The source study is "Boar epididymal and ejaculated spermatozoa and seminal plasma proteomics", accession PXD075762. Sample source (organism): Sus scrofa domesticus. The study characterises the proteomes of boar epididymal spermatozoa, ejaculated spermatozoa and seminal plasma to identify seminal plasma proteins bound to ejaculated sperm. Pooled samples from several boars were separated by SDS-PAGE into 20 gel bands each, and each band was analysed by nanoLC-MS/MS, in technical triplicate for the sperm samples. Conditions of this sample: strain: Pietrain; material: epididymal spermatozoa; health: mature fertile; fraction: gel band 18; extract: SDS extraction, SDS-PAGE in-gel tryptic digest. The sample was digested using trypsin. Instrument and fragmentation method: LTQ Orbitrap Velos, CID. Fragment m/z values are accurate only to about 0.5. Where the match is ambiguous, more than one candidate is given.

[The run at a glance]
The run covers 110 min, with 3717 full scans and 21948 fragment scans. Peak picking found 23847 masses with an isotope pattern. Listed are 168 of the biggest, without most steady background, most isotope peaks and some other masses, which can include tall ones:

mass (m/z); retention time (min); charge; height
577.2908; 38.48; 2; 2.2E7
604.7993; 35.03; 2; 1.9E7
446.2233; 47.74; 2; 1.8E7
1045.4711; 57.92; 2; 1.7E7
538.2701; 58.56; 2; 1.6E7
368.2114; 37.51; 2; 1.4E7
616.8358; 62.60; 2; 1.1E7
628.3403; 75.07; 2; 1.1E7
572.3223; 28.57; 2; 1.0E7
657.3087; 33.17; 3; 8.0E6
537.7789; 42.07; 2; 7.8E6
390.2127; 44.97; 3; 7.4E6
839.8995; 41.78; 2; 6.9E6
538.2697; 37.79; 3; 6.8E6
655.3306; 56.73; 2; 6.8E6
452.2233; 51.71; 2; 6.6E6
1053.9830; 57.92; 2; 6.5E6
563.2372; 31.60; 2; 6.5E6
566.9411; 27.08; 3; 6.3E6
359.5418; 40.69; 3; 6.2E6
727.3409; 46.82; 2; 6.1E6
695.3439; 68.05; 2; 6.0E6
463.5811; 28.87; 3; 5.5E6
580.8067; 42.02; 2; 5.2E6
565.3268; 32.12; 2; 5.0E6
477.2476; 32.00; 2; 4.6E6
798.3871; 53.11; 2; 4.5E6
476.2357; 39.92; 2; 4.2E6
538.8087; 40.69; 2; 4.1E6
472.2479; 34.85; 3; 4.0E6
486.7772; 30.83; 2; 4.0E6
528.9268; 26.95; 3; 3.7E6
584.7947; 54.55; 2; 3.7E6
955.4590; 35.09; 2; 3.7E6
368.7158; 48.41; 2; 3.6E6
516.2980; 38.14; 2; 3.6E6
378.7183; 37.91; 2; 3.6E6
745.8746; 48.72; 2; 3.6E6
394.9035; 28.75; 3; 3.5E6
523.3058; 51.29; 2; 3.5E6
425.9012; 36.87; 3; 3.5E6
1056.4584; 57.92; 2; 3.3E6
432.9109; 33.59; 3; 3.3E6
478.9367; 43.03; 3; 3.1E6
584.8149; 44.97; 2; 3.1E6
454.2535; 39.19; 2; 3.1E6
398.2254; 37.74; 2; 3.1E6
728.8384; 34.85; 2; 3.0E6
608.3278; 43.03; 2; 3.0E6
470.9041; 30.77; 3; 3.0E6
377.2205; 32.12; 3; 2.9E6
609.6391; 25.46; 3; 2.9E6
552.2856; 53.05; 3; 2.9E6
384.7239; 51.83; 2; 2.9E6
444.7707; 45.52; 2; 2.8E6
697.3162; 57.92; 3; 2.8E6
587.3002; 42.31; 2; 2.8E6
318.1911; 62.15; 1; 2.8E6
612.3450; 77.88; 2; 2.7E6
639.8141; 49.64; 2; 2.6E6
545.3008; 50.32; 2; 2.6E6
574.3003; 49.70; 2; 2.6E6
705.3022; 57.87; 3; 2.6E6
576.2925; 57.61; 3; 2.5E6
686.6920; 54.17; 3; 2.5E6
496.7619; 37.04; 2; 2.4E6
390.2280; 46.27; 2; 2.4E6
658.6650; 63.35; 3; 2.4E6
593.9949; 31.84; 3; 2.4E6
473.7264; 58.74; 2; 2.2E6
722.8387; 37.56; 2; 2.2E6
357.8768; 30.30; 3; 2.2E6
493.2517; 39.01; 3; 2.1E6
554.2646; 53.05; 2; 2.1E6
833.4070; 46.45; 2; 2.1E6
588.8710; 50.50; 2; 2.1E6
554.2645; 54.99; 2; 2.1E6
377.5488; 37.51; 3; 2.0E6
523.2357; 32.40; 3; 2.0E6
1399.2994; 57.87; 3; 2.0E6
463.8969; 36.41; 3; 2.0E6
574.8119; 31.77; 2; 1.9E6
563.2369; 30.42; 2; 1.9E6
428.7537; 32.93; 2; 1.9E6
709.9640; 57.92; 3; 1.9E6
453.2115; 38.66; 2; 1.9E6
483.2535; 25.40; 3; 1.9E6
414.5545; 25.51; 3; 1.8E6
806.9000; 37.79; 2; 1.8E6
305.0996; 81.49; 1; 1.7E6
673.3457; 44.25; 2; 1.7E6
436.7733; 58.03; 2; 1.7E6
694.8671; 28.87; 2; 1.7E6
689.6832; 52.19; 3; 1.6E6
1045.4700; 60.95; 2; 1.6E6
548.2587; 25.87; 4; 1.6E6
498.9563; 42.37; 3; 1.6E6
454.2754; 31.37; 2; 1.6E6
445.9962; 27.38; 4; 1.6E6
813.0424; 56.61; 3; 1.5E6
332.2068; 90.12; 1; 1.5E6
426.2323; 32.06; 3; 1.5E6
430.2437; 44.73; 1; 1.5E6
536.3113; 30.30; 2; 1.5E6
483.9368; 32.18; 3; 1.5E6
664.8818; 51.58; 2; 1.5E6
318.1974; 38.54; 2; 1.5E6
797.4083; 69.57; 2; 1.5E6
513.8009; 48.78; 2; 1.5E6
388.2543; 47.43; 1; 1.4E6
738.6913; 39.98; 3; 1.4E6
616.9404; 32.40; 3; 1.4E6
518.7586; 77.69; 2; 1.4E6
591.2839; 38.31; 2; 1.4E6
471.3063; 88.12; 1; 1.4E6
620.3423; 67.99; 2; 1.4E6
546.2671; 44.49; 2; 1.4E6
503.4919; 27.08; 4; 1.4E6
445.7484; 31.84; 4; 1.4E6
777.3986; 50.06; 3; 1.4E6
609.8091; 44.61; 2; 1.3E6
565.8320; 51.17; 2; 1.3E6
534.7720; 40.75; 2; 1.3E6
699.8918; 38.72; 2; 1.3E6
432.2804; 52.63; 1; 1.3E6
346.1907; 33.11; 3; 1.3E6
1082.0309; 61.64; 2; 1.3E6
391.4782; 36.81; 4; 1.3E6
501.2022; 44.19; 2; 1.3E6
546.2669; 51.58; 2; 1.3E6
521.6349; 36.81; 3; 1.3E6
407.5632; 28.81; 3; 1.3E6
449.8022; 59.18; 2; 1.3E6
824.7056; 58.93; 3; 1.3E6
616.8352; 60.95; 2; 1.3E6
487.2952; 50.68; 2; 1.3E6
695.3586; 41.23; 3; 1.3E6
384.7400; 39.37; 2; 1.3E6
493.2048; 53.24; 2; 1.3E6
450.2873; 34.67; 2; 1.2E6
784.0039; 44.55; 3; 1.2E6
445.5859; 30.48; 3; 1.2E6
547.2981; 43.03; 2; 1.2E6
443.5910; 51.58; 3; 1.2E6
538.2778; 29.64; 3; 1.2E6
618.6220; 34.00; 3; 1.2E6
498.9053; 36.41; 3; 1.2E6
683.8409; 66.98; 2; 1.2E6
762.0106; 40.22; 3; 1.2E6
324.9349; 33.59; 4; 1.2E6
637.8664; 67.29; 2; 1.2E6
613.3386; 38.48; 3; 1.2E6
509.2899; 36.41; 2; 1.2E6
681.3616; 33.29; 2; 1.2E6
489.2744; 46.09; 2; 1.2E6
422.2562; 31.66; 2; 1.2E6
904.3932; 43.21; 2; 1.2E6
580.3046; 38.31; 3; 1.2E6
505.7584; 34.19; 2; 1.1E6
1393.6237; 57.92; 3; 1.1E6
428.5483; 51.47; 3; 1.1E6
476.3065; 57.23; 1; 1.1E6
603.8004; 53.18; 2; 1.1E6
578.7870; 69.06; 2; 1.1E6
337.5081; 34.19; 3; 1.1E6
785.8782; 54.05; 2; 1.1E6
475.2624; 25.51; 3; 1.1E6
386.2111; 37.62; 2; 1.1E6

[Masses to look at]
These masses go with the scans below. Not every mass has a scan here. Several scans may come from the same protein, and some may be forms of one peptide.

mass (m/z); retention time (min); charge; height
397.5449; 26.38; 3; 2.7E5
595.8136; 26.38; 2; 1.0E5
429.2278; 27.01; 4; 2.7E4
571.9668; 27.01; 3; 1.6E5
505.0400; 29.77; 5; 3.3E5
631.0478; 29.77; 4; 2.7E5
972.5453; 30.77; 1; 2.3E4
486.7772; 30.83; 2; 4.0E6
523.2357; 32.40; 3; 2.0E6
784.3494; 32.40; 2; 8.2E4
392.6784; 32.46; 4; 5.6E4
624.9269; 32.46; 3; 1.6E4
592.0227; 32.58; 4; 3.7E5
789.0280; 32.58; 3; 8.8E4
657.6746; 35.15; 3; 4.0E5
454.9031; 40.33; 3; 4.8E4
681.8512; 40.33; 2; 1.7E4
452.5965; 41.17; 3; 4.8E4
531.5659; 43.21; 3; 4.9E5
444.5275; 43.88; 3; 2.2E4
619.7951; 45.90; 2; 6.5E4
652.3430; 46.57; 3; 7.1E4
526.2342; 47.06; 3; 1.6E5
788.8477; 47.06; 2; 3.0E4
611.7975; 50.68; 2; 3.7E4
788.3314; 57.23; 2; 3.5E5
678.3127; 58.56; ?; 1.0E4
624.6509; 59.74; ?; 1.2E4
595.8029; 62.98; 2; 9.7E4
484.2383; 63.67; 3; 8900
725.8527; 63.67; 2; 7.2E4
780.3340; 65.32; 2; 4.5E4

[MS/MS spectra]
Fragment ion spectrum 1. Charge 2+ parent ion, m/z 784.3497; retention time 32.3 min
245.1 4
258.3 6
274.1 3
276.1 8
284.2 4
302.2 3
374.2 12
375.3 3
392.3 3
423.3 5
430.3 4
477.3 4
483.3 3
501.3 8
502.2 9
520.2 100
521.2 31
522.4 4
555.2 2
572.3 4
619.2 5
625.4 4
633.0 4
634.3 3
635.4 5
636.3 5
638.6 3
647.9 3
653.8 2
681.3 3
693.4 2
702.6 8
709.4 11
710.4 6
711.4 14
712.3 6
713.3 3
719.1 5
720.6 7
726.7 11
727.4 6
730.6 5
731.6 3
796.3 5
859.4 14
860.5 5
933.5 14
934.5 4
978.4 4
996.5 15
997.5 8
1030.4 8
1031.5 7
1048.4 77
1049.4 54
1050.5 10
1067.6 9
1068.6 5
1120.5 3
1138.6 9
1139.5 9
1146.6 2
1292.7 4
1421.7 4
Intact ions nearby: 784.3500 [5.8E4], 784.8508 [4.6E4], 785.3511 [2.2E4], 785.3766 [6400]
Likeliest peptide: DWQAAHSHDPFEK
Confidence: almost certain
What each peak is: {"258.3": "y2-H2O+", "274.1": "a2+", "276.1": "y2+", "284.2": "b2-H2O+", "302.2": "b2+", "423.3": "y3+", "430.3": "b3+", "483.3": "b4-H2O+", "501.3": "b4+", "520.2": "y4+", "521.2": "y4+ iso1", "555.2": "b5-NH3+", "572.3": "b5+", "635.4": "y5+", "709.4": "b6+", "710.4": "b6+ iso1", "711.4": "b12++", "726.7": "y12++", "796.3": "b7+", "859.4": "y7+", "860.5": "y7+ iso1", "933.5": "b8+", "934.5": "b8+ iso1", "996.5": "y8+", "997.5": "y8+ iso1", "1030.4": "b9-H2O+", "1048.4": "b9+", "1049.4": "b9+ iso1", "1067.6": "y9+", "1068.6": "y9+ iso1", "1120.5": "y10-H2O+", "1138.6": "y10+", "1292.7": "b11+", "1421.7": "b12+"}

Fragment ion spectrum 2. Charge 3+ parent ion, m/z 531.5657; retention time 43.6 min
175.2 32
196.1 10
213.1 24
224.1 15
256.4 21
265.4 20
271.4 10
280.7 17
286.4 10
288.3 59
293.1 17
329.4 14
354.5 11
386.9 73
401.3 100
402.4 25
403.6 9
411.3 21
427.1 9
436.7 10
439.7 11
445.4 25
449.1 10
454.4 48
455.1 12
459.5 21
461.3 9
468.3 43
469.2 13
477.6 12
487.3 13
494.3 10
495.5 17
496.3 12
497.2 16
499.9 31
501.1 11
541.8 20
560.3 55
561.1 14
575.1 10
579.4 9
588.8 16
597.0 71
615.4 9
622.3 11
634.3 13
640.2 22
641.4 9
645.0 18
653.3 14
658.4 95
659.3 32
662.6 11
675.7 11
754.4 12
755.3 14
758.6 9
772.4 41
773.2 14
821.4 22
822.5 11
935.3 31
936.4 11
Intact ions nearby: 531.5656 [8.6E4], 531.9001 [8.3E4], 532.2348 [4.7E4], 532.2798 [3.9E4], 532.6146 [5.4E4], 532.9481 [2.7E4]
Likeliest peptide: C[Carbamidomethyl]M[Oxidation]HDPDYEQLLR
Confidence: almost certain
What each peak is: {"175.2": "y1+", "265.4": "y4++", "280.7": "b4++", "288.3": "y2+", "329.4": "b5++", "386.9": "b6++", "401.3": "y3+", "402.4": "y3+ iso1", "411.3": "y6++", "468.3": "b7++", "560.3": "b4+", "561.1": "b4+ iso1", "575.1": "y9++", "597.0": "b9++", "653.3": "b10++", "658.4": "y5+", "659.3": "y5+ iso1", "772.4": "b6+", "773.2": "b6+ iso1", "821.4": "y6+", "822.5": "y6+ iso1", "935.3": "b7+", "936.4": "b7+ iso1"}

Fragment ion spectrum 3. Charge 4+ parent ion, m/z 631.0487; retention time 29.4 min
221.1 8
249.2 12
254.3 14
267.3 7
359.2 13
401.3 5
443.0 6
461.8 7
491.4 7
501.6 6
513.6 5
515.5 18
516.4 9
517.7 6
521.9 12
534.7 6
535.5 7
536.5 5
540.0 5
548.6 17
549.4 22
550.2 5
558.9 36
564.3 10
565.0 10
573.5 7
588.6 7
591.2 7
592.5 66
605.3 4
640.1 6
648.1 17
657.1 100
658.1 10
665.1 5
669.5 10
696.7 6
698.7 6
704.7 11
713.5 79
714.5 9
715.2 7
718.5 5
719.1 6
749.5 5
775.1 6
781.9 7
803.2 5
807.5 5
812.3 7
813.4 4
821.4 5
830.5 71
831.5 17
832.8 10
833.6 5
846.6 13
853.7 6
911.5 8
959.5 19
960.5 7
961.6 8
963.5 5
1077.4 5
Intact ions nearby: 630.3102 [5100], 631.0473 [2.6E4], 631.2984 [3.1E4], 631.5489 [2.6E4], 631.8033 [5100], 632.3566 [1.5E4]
Likeliest peptide: RPFWQDEHIEGGHSNTDRPSR
Confidence: almost certain
What each peak is: {"254.3": "b2+", "359.2": "y3+", "401.3": "b3+", "515.5": "y4+", "521.9": "y14+++", "535.5": "y9++", "558.9": "y15-H2O+++", "565.0": "y15+++", "592.5": "y11++", "657.1": "y12++", "713.5": "y13++", "781.9": "y14++", "830.5": "b6+", "831.5": "b6+ iso1", "846.6": "y15++", "959.5": "b7+", "960.5": "b7+ iso1"}

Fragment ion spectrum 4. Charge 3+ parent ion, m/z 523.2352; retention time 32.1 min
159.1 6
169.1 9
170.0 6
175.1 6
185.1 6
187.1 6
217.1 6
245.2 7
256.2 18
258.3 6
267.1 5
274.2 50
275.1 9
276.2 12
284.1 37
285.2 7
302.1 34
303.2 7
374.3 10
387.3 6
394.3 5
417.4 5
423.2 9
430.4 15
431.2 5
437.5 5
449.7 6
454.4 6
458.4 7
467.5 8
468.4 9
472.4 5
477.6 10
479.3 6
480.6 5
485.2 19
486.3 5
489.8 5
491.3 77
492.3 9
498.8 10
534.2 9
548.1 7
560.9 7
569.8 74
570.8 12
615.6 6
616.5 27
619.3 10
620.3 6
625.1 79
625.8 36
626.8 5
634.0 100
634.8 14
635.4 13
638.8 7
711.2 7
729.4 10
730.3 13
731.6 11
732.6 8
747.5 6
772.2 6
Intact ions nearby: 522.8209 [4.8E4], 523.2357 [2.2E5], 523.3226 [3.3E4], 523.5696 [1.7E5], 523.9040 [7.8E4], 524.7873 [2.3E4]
The same neutral mass as scan 1, at another charge and at about the same time. Shared peaks include scan 1's b2+, y2+ and y5+.
Likeliest peptide: DWQAAHSHDPFEK
Confidence: almost certain
What each peak is: {"159.1": "Imm-W", "274.2": "a2+", "276.2": "y2+", "284.1": "b2-H2O+", "302.1": "b2+", "423.2": "y3+ or y11+++", "430.4": "y7++ or b3+", "467.5": "b8++", "485.2": "y12+++", "498.8": "y8++", "534.2": "y9++", "569.8": "y10++", "634.0": "y11++", "635.4": "y5+"}

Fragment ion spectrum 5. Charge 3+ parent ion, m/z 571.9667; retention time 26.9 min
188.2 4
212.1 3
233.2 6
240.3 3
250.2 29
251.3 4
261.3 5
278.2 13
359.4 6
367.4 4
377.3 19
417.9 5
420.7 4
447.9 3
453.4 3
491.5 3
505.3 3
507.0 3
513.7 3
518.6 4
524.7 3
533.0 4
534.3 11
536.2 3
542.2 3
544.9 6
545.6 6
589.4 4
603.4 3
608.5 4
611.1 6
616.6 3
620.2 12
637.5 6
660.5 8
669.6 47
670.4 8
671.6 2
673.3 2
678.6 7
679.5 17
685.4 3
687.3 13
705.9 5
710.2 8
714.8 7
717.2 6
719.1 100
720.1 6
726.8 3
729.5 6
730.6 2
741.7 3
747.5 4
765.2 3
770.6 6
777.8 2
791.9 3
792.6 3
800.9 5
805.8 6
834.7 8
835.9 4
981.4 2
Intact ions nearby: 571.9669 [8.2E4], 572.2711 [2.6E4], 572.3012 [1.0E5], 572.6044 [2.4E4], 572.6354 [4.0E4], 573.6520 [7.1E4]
Likeliest peptide: NYVVEKM[Oxidation]PEKLGYK
Confidence: almost certain
What each peak is: {"250.2": "a2+", "278.2": "b2+", "377.3": "b3+", "417.9": "y7++", "491.5": "y8++", "534.3": "y13+++", "608.5": "y5+", "620.2": "y10++", "669.6": "y11++", "710.2": "y12-H2O++", "719.1": "y12++", "834.7": "y7+", "835.9": "y7+ iso1"}

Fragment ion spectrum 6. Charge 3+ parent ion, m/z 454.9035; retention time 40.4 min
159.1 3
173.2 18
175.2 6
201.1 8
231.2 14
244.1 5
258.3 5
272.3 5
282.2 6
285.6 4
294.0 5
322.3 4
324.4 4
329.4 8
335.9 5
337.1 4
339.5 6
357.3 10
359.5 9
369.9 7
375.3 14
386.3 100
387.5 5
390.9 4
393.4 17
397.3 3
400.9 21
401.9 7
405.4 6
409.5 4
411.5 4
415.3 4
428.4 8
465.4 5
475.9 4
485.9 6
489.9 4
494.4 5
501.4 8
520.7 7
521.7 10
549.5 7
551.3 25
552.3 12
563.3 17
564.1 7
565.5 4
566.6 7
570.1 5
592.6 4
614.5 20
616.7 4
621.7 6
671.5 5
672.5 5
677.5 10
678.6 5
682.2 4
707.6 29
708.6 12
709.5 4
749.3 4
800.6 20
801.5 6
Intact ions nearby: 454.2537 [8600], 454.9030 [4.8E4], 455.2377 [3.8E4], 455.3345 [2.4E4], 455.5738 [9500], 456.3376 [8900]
Likeliest peptide: RTGWIGELGAM[Oxidation]R
Confidence: almost certain
What each peak is: {"159.1": "Imm-W", "175.2": "y1+", "258.3": "b2+", "322.3": "y2+", "375.3": "y7++ or y3-H2O+", "393.4": "y3+", "400.9": "b7++", "501.4": "b4+", "521.7": "b10++", "563.3": "y5+", "564.1": "y5+ iso1", "614.5": "b5+", "671.5": "b6+", "800.6": "b7+", "801.5": "b7+ iso1"}

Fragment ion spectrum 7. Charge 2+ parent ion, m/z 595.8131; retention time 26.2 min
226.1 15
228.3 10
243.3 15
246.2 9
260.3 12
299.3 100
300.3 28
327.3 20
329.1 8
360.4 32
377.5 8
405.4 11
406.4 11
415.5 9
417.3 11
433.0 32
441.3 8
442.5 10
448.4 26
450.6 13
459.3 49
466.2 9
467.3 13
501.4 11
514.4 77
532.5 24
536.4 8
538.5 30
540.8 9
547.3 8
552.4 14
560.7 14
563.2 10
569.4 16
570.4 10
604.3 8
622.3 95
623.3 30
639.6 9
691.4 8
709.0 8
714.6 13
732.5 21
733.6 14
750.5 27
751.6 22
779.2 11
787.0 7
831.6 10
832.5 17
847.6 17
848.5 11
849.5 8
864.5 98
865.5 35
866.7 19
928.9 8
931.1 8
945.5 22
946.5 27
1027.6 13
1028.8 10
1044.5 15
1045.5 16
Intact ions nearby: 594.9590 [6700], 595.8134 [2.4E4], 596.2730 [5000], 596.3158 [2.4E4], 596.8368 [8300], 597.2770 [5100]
Likeliest peptide: YYNKYVNVK
Confidence: almost certain
What each peak is: {"228.3": "y2-H2O+", "246.2": "y2+", "299.3": "a2+", "327.3": "b2+", "360.4": "y3+", "433.0": "y7++", "441.3": "b3+", "459.3": "y4+", "514.4": "y8++", "552.4": "b4-NH3+", "569.4": "b4+", "622.3": "y5+", "623.3": "y5+ iso1", "732.5": "b5+", "750.5": "y6+", "864.5": "y7+", "865.5": "y7+ iso1", "945.5": "b7+", "1027.6": "y8+", "1044.5": "b8+"}

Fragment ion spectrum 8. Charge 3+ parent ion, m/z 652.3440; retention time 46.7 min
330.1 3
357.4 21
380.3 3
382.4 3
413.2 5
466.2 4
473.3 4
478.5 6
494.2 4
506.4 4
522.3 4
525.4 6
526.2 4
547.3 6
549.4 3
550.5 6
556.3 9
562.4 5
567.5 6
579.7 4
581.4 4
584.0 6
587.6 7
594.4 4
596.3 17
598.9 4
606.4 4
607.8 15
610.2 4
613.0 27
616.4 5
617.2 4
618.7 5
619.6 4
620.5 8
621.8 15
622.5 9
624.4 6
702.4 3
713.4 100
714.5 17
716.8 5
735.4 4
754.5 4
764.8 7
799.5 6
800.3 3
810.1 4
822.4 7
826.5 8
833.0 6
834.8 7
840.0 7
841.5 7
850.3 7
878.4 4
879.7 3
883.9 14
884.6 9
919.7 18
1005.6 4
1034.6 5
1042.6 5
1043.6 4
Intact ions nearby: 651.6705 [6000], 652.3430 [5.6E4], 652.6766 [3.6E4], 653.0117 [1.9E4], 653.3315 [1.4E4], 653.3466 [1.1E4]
Likeliest peptide: AEKGPIVEMSSIPPSKDAV
Confidence: almost certain
What each peak is: {"357.4": "y7++", "556.3": "b11-H2O++", "596.3": "b6+", "613.0": "b12-H2O++", "616.4": "y6+", "621.8": "b12++ or y12-H2O++", "713.4": "y7+", "714.5": "y7+ iso1", "883.9": "b17++", "919.7": "b18++", "1042.6": "b10+", "1043.6": "b10+ iso1"}

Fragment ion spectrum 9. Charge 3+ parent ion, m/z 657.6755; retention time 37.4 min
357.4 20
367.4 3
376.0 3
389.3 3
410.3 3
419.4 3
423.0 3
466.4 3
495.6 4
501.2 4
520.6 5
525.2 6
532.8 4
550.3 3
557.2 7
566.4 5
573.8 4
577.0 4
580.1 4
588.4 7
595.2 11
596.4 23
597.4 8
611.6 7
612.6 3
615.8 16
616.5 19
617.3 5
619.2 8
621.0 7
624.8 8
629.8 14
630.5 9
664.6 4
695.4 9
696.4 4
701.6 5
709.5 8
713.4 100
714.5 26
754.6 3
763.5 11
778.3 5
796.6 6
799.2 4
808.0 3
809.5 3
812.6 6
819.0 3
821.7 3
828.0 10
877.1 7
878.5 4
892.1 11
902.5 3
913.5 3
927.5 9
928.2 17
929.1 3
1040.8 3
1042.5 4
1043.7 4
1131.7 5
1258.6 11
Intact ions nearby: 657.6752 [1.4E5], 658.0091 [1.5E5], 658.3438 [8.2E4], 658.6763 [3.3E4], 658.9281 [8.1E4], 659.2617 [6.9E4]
Relative to scan 8, this peptide measures about 15.99 Da heavier. The peaks in common include scan 8's b6+, y6+, y7+ and y7++. Moved by the same mass, divided by the ion's charge: that scan's b17++ to 892.1, b18++ to 927.5.
Likeliest peptide: AEKGPIVEM[Oxidation]SSIPPSKDAV
Confidence: about even
Close rivals: AEKGP[Oxidation]IVEMSSIPPSKDAV (less likely)
The fragments leave the site open.
What each peak is (first sequence): {"357.4": "y7++", "595.2": "b17+++", "596.4": "b6+", "597.4": "b6+ iso1", "616.5": "y6+", "629.8": "b12++ or y12-H2O++", "695.4": "b7+ or y7-H2O+", "713.4": "y7+", "714.5": "y7+ iso1", "809.5": "y8-NH3+", "892.1": "b17++", "913.5": "y9+", "927.5": "b18++", "1258.6": "b12+"}

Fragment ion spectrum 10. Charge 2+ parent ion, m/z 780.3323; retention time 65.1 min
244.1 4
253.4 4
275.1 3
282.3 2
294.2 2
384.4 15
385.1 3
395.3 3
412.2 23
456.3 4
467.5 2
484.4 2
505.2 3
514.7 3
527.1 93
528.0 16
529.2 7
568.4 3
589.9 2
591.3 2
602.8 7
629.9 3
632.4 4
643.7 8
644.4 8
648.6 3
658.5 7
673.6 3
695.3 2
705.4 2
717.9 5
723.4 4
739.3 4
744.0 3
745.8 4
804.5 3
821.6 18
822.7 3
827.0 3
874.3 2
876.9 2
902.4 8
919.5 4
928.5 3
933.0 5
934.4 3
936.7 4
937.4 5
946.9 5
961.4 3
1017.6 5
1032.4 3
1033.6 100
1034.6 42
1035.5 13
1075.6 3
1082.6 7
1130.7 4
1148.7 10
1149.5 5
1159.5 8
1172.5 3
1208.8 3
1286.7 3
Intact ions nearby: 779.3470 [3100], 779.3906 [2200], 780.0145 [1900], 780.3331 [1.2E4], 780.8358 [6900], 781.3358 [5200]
Against scan 2, this peptide measures about 33.03 Da lighter. Recurring here: that scan's y5+ and y6+. Shifted by that mass: that scan's b4+ to 527.1, b6+ to 739.3, b7+ to 902.4.
Likeliest peptide: C[Pyro-carbamidomethyl]MHDPDYEQLLR
Confidence: more likely than not
What each peak is: {"275.1": "b2+", "384.4": "y3-NH3+ or a3+", "412.2": "b3+", "527.1": "b4+", "528.0": "b4+ iso1", "658.5": "y5+", "739.3": "b6+", "804.5": "y6-NH3+", "821.6": "y6+", "822.7": "y6+ iso1", "902.4": "b7+", "919.5": "y7-NH3+", "936.7": "y7+", "1033.6": "y8+", "1034.6": "y8+ iso1", "1130.7": "y9-H2O+", "1148.7": "y9+", "1159.5": "b9+"}

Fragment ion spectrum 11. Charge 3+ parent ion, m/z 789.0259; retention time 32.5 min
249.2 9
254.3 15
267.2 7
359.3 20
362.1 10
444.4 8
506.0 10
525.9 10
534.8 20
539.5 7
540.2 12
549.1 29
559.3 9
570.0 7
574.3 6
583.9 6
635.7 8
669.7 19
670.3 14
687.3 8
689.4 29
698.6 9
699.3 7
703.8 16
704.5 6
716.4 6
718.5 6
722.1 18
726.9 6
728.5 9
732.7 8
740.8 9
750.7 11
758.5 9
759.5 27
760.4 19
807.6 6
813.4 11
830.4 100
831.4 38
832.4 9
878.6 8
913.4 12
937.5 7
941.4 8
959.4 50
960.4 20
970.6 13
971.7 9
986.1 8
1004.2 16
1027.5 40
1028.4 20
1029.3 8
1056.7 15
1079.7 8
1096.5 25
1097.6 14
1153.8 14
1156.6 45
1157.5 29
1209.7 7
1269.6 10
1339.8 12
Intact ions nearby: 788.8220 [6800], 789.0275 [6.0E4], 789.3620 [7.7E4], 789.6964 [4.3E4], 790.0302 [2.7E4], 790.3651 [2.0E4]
Against scan 3, this peptide measures about 156.11 Da lighter. Recurring here: scan 3's b2+, b6+ and b7+. Moved by the same mass, divided by the ion's charge: scan 3's y4+ to 359.3 (y3+ here), y13++ to 635.7 (y12++ here), y14++ to 703.8 (y13++ here).
Likeliest peptide: RPFWQDEHIEGGHSNTDRPS
Confidence: almost certain
What each peak is: {"254.3": "b2+", "359.3": "y3+", "549.1": "b8++", "570.0": "y11-H2O++", "635.7": "y12++", "669.7": "b17+++ or b10++", "689.4": "y6+", "698.6": "b11++", "703.8": "y13++", "726.9": "b12++", "758.5": "y7-H2O+", "813.4": "b6-NH3+", "830.4": "b6+", "831.4": "b6+ iso1", "913.4": "y8+", "937.5": "b16-H2O++", "941.4": "b7-H2O+", "959.4": "b7+", "960.4": "b7+ iso1", "970.6": "y9+", "971.7": "y9+ iso1", "1004.2": "b17++", "1027.5": "y10+", "1028.4": "y10+ iso1", "1056.7": "y18++", "1096.5": "b8+", "1097.6": "b8+ iso1", "1156.6": "y11+", "1157.5": "y11+ iso1", "1209.7": "b9+", "1269.6": "y12+"}

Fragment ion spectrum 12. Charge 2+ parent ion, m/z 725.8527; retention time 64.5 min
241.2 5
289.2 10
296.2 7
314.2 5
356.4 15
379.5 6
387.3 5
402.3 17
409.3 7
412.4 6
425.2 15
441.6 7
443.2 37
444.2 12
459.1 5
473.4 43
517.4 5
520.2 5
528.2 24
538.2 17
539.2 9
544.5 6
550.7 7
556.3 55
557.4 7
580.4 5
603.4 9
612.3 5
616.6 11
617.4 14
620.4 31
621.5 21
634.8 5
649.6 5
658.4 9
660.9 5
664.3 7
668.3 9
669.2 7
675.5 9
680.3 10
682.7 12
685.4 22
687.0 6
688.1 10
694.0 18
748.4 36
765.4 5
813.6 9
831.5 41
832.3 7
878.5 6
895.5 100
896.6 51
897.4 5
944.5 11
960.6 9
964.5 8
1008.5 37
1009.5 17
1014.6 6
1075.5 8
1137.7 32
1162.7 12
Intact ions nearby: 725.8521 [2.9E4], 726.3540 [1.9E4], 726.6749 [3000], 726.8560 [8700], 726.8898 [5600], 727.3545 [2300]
Likeliest peptide: SPEEIFQM[Oxidation]ALNR
Confidence: almost certain
What each peak is: {"289.2": "y2+", "296.2": "b3-H2O+", "314.2": "b3+", "402.3": "y3+", "425.2": "b4-H2O+", "443.2": "b4+", "444.2": "b4+ iso1", "473.4": "y4+", "538.2": "b5-H2O+", "556.3": "b5+", "557.4": "b5+ iso1", "603.4": "y5-NH3+", "620.4": "y5+", "682.7": "y11++", "685.4": "b6-H2O+", "748.4": "y6+", "831.5": "b7+", "878.5": "y7-NH3+", "895.5": "y7+", "896.6": "y7+ iso1", "1008.5": "y8+", "1009.5": "y8+ iso1", "1137.7": "y9+", "1162.7": "b10+"}

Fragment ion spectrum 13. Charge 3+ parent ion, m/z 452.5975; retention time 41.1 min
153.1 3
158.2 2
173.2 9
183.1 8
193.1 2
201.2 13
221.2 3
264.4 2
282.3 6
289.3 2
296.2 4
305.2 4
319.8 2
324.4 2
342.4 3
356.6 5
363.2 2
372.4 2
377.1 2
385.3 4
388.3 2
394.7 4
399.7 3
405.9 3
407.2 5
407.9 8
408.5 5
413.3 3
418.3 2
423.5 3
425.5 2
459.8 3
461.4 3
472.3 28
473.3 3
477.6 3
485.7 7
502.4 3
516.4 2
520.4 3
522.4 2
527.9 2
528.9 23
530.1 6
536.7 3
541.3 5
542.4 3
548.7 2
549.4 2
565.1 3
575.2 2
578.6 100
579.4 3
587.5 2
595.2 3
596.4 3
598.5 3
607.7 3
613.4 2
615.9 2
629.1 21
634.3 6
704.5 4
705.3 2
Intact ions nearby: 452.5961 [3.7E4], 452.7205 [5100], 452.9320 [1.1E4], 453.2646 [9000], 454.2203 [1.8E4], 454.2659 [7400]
Likeliest peptide: VTVLEAANRIGGR
Confidence: almost certain
What each peak is: {"173.2": "a2+", "201.2": "b2+", "413.3": "b4+", "472.3": "y9++", "528.9": "y10++", "578.6": "y11++", "613.4": "b6+", "629.1": "y12++"}

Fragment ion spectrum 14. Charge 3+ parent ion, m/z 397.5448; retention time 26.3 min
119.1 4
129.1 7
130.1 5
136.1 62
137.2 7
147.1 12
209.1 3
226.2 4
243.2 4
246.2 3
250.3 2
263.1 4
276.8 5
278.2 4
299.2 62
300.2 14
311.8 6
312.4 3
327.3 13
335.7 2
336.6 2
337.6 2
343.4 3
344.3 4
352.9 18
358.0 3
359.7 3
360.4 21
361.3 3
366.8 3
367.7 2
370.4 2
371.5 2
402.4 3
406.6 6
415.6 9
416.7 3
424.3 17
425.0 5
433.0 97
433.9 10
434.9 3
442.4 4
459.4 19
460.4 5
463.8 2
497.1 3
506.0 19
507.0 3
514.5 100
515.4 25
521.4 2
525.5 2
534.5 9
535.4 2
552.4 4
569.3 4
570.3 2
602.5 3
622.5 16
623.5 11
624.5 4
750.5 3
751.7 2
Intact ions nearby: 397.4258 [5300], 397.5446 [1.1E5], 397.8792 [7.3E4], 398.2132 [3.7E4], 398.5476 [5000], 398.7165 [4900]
The same neutral mass as scan 7, at another charge and at about the same time. Shared peaks include scan 7's b4+, y2+, y3+, y4+, y5+, y6+, y7++ and y8++.
Likeliest peptide: YYNKYVNVK
Confidence: almost certain
What each peak is: {"136.1": "Imm-Y", "147.1": "y1+", "246.2": "y2+", "299.2": "a2+", "327.3": "b2+", "360.4": "y3+", "361.3": "y3+ iso1", "424.3": "b3-NH3+ or y7-NH3++", "433.0": "y7++", "459.4": "y4+", "460.4": "y4+ iso1", "514.5": "y8++", "569.3": "b4+", "622.5": "y5+", "750.5": "y6+"}

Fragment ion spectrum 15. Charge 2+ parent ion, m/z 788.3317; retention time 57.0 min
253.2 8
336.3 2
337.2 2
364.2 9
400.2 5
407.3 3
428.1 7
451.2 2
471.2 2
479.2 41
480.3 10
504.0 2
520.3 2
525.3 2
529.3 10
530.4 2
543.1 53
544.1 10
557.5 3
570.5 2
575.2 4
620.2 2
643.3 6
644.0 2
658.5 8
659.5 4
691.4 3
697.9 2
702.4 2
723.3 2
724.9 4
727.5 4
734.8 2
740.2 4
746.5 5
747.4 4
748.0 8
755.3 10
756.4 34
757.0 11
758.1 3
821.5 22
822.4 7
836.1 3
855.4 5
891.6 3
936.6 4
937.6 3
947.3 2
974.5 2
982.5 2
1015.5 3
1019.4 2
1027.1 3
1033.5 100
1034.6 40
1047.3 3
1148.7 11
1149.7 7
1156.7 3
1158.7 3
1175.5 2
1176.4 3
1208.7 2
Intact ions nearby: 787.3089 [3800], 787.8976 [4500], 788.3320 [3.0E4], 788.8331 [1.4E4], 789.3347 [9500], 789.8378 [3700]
Compared with scan 2, the neutral mass is about 17.03 Da lighter. Recurring here: scan 2's y5+ and y6+. Moved by the same mass: scan 2's b4+ to 543.1, b6+ to 755.3.
Likeliest peptide: C[Pyro-carbamidomethyl]M[Oxidation]HDPDYEQLLR
Confidence: highly likely
What each peak is: {"400.2": "a3+", "428.1": "b3+", "529.3": "y4+", "530.4": "y4+ iso1", "543.1": "b4+", "544.1": "b4+ iso1", "658.5": "y5+", "659.5": "y5+ iso1", "755.3": "b6+", "821.5": "y6+", "822.4": "y6+ iso1", "936.6": "y7+", "937.6": "y7+ iso1", "1015.5": "y8-H2O+", "1019.4": "a8+", "1033.5": "y8+", "1034.6": "y8+ iso1", "1047.3": "b8+", "1148.7": "y9+", "1149.7": "y9+ iso1", "1175.5": "b9+"}

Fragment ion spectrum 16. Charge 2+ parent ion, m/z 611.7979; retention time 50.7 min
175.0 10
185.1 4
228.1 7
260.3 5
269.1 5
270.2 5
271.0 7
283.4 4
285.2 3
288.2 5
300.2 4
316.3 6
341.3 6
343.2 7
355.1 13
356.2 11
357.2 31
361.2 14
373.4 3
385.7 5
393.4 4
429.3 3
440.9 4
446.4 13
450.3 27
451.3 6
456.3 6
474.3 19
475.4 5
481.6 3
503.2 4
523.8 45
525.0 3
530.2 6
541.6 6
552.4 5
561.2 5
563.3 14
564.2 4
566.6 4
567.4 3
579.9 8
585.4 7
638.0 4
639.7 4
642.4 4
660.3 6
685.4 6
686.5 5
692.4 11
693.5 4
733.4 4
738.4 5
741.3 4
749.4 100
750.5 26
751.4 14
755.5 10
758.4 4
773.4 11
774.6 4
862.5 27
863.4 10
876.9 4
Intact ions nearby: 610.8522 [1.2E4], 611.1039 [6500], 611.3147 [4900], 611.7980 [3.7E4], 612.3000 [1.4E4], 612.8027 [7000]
Compared with scan 6, the neutral mass is about 140.11 Da lighter. Recurring here: scan 6's y5+. Shifted by that mass: scan 6's b4+ to 361.2 (b3+ here), b5+ to 474.3 (b4+ here), b7+ to 660.3 (b6+ here).
Likeliest peptide: TGW[Oxidation]IGELGAM[Oxidation]R
Confidence: more likely than not
What each peak is: {"343.2": "b3-H2O+", "361.2": "b3+", "450.3": "y4+", "451.3": "y4+ iso1", "456.3": "b4-H2O+", "474.3": "b4+", "475.4": "b4+ iso1", "523.8": "y9-H2O++", "563.3": "y5+", "564.2": "y5+ iso1", "642.4": "b6-H2O+", "660.3": "b6+", "692.4": "y6+", "693.5": "y6+ iso1", "749.4": "y7+", "750.5": "y7+ iso1", "755.5": "b7-H2O+", "773.4": "b7+", "774.6": "b7+ iso1", "862.5": "y8+", "863.4": "y8+ iso1"}

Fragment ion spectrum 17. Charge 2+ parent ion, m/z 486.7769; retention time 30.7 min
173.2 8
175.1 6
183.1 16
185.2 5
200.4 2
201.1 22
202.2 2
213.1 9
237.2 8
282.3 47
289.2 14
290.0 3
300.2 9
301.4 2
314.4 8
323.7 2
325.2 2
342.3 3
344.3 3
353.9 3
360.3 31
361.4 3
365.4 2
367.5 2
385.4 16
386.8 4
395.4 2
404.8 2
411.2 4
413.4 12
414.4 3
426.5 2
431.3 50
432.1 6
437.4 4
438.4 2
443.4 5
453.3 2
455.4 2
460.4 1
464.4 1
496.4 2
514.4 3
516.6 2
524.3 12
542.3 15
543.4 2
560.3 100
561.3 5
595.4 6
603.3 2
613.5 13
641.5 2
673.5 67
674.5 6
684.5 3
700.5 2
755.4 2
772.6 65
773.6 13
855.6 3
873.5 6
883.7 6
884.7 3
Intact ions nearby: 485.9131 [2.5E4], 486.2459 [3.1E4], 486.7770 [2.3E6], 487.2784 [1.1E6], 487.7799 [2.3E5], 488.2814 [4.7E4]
Against scan 13, the neutral mass is about 383.23 Da lighter. Shared peaks include scan 13's b2+, b4+ and b6+.
Likeliest peptide: VTVLEAANR
Confidence: almost certain
What each peak is: {"173.2": "a2+", "175.1": "y1+", "183.1": "b2-H2O+", "201.1": "b2+", "282.3": "b3-H2O+", "289.2": "y2+", "300.2": "b3+", "342.3": "y3-H2O+", "360.3": "y3+", "361.4": "y3+ iso1", "385.4": "a4+", "395.4": "b4-H2O+", "413.4": "b4+", "414.4": "b4+ iso1", "431.3": "y4+", "524.3": "b5-H2O+", "542.3": "b5+", "560.3": "y5+", "561.3": "y5+ iso1", "595.4": "b6-H2O+", "613.5": "b6+", "673.5": "y6+", "674.5": "y6+ iso1", "684.5": "b7+", "772.6": "y7+", "773.6": "y7+ iso1", "855.6": "y8-H2O+", "873.5": "y8+"}

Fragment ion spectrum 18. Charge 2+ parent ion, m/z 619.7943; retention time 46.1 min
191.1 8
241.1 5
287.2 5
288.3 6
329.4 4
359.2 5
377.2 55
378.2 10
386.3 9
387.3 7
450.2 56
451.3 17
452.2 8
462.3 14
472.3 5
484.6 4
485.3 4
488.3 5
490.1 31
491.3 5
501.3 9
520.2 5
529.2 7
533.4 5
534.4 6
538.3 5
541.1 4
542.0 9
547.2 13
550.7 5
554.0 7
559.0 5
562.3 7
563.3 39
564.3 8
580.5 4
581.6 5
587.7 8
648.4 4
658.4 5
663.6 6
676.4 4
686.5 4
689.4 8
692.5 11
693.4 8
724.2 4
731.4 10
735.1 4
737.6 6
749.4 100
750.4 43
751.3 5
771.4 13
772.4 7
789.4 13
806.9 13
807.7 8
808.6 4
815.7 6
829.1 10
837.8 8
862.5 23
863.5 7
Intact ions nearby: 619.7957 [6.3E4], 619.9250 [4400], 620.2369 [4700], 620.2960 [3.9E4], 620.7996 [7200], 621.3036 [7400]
Against scan 6, the neutral mass is about 124.11 Da lighter. Recurring here: that scan's y5+. Shifted by that mass: that scan's b4+ to 377.2 (b3+ here), b5+ to 490.1 (b4+ here), b6+ to 547.2 (b5+ here), b7+ to 676.4 (b6+ here).
Likeliest peptide: TGW[Dioxidation]IGELGAM[Oxidation]R
Confidence: highly likely
What each peak is: {"377.2": "b3+", "378.2": "b3+ iso1", "450.2": "y4+", "451.3": "y4+ iso1", "462.3": "a4+", "472.3": "b4-H2O+", "490.1": "b4+", "491.3": "b4+ iso1", "529.2": "b5-H2O+", "547.2": "b5+", "563.3": "y5+", "564.3": "y5+ iso1", "658.4": "b6-H2O+", "676.4": "b6+", "692.5": "y6+", "731.4": "y7-H2O+", "749.4": "y7+", "750.4": "y7+ iso1", "771.4": "b7-H2O+", "772.4": "b7-H2O+ iso1", "789.4": "b7+", "862.5": "y8+", "863.5": "y8+ iso1"}

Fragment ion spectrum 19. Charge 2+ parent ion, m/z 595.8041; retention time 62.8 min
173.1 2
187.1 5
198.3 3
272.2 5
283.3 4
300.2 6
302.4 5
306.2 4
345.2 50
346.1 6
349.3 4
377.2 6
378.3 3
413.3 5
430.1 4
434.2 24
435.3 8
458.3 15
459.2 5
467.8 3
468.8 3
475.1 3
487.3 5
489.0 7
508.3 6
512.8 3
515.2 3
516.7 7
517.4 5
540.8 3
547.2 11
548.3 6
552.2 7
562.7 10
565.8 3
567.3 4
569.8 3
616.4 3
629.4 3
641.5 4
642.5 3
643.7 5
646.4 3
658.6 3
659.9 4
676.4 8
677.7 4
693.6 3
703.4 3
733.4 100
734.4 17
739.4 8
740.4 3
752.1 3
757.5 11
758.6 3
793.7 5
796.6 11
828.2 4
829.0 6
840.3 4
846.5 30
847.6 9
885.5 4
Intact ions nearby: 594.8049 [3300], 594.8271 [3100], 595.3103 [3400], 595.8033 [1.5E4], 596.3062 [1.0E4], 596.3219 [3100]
Likeliest peptide: TGWIGELGAMR
Confidence: almost certain
What each peak is: {"306.2": "y2+", "345.2": "b3+", "377.2": "y3+", "434.2": "y4+", "435.3": "y4+ iso1", "458.3": "b4+", "459.2": "b4+ iso1", "487.3": "a5+", "515.2": "b5+", "547.2": "y5+", "676.4": "y6+", "733.4": "y7+", "734.4": "y7+ iso1", "739.4": "b7-H2O+", "740.4": "b7-H2O+ iso1", "757.5": "b7+", "758.6": "b7+ iso1", "846.5": "y8+", "847.6": "y8+ iso1", "885.5": "b9+"}

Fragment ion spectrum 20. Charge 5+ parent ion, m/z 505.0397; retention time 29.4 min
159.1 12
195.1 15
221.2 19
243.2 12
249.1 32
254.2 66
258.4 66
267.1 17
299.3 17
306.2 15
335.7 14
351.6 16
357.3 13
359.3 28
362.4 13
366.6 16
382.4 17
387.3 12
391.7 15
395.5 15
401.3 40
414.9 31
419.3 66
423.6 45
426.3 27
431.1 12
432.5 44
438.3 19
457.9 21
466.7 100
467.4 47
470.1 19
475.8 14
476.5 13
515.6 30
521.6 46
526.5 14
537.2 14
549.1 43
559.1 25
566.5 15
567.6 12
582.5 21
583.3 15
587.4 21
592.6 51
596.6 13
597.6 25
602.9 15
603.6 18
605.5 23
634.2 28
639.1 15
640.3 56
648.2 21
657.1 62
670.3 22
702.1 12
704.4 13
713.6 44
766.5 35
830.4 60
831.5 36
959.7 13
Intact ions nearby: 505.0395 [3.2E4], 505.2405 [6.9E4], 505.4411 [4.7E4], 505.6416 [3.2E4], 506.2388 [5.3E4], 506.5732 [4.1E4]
Same neutral mass as scan 3, at another charge and at about the same time. The peaks in common include scan 3's b2+, b3+, b6+, y3+, y11++, y12++, y13++ and y14+++.
Likeliest peptide: RPFWQDEHIEGGHSNTDRPSR
Confidence: almost certain
What each peak is: {"159.1": "Imm-W", "254.2": "b2+", "258.4": "y4++", "359.3": "y3+", "401.3": "b3+", "521.6": "y14+++", "549.1": "b8++", "587.4": "b4+", "592.6": "y11++", "605.5": "b9++", "657.1": "y12++", "713.6": "y13++", "830.4": "b6+", "831.5": "b6+ iso1"}

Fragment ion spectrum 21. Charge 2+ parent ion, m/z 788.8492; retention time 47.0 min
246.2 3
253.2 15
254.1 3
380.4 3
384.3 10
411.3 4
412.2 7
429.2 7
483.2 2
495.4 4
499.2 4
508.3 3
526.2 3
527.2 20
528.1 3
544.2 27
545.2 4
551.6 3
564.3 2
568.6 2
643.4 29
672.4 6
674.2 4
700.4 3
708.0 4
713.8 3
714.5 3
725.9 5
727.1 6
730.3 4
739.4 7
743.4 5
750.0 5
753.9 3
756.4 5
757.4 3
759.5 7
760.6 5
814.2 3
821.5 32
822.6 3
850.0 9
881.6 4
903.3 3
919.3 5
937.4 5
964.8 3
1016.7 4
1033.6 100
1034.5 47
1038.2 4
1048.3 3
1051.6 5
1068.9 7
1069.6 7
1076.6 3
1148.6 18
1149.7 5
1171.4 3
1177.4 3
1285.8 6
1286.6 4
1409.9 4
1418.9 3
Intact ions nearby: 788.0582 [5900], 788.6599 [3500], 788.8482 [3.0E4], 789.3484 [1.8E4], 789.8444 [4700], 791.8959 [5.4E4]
Against scan 2, this peptide measures about 15.99 Da lighter. Shared peaks include that scan's y6+. Moved by the same mass: scan 2's b4+ to 544.2, b6+ to 756.4, b7+ to 919.3.
Likeliest peptide: C[Carbamidomethyl]MHDPDYEQLLR
Confidence: almost certain
What each peak is: {"384.3": "y3-NH3+", "429.2": "b3+", "526.2": "b4-H2O+", "527.2": "b4-NH3+", "528.1": "b4-NH3+ iso1", "544.2": "b4+", "545.2": "b4+ iso1", "643.4": "y10++", "756.4": "b6+", "821.5": "y6+", "822.6": "y6+ iso1", "919.3": "b7+", "1033.6": "y8+", "1034.5": "y8+ iso1", "1048.3": "b8+", "1148.6": "y9+", "1149.7": "y9+ iso1", "1285.8": "y10+"}

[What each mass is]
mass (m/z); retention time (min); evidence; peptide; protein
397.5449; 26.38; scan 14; YYNKYVNVK; ATP5MF
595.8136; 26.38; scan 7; YYNKYVNVK; ATP5MF
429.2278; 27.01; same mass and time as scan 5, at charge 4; NYVVEKM[Oxidation]PEKLGYK; IL4I1
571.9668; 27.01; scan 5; NYVVEKM[Oxidation]PEKLGYK; IL4I1
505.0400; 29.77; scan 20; RPFWQDEHIEGGHSNTDRPSR; IL4I1
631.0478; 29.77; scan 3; RPFWQDEHIEGGHSNTDRPSR; IL4I1
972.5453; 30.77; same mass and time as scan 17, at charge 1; VTVLEAANR; IL4I1
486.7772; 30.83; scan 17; VTVLEAANR; IL4I1
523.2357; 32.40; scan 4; DWQAAHSHDPFEK; IL4I1
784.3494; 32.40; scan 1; DWQAAHSHDPFEK; IL4I1
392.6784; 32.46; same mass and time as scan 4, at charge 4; DWQAAHSHDPFEK; IL4I1
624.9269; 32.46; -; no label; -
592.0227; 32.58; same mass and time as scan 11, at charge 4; RPFWQDEHIEGGHSNTDRPS; IL4I1
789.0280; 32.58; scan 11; RPFWQDEHIEGGHSNTDRPS; IL4I1
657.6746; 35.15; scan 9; AEKGPIVEM[Oxidation]SSIPPSKDAV (uncertain); SLC2A3, if the peptide is right
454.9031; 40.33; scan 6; RTGWIGELGAM[Oxidation]R; IL4I1
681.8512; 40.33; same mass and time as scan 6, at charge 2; RTGWIGELGAM[Oxidation]R; IL4I1
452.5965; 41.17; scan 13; VTVLEAANRIGGR; IL4I1
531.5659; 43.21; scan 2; C[Carbamidomethyl]M[Oxidation]HDPDYEQLLR; IL4I1
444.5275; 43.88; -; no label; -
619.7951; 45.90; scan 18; TGW[Dioxidation]IGELGAM[Oxidation]R; IL4I1
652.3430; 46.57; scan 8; AEKGPIVEMSSIPPSKDAV; SLC2A3
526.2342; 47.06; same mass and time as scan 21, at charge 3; C[Carbamidomethyl]MHDPDYEQLLR; IL4I1
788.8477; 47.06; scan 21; C[Carbamidomethyl]MHDPDYEQLLR; IL4I1
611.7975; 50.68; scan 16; TGW[Oxidation]IGELGAM[Oxidation]R (uncertain); IL4I1, if the peptide is right
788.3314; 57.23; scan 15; C[Pyro-carbamidomethyl]M[Oxidation]HDPDYEQLLR; IL4I1
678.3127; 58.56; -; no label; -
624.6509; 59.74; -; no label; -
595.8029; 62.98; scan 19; TGWIGELGAMR; IL4I1
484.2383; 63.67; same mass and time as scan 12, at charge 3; SPEEIFQM[Oxidation]ALNR; IL4I1
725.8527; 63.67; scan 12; SPEEIFQM[Oxidation]ALNR; IL4I1
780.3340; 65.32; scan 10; C[Pyro-carbamidomethyl]MHDPDYEQLLR (uncertain); IL4I1, if the peptide is right

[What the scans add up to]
- Scans 1, 2, 3, 4, 5, 6, 11, 12, 13, 15, 17, 18, 19, 20 and 21: 10 peptides of Amine oxidase (IL4I1, A0A8D0TQD1). These scans cover residues 32-56, 94-106, 114-125, 165-178, 187-198 and 370-390 of its 578 residues. Scans 10 and 16 may belong here too.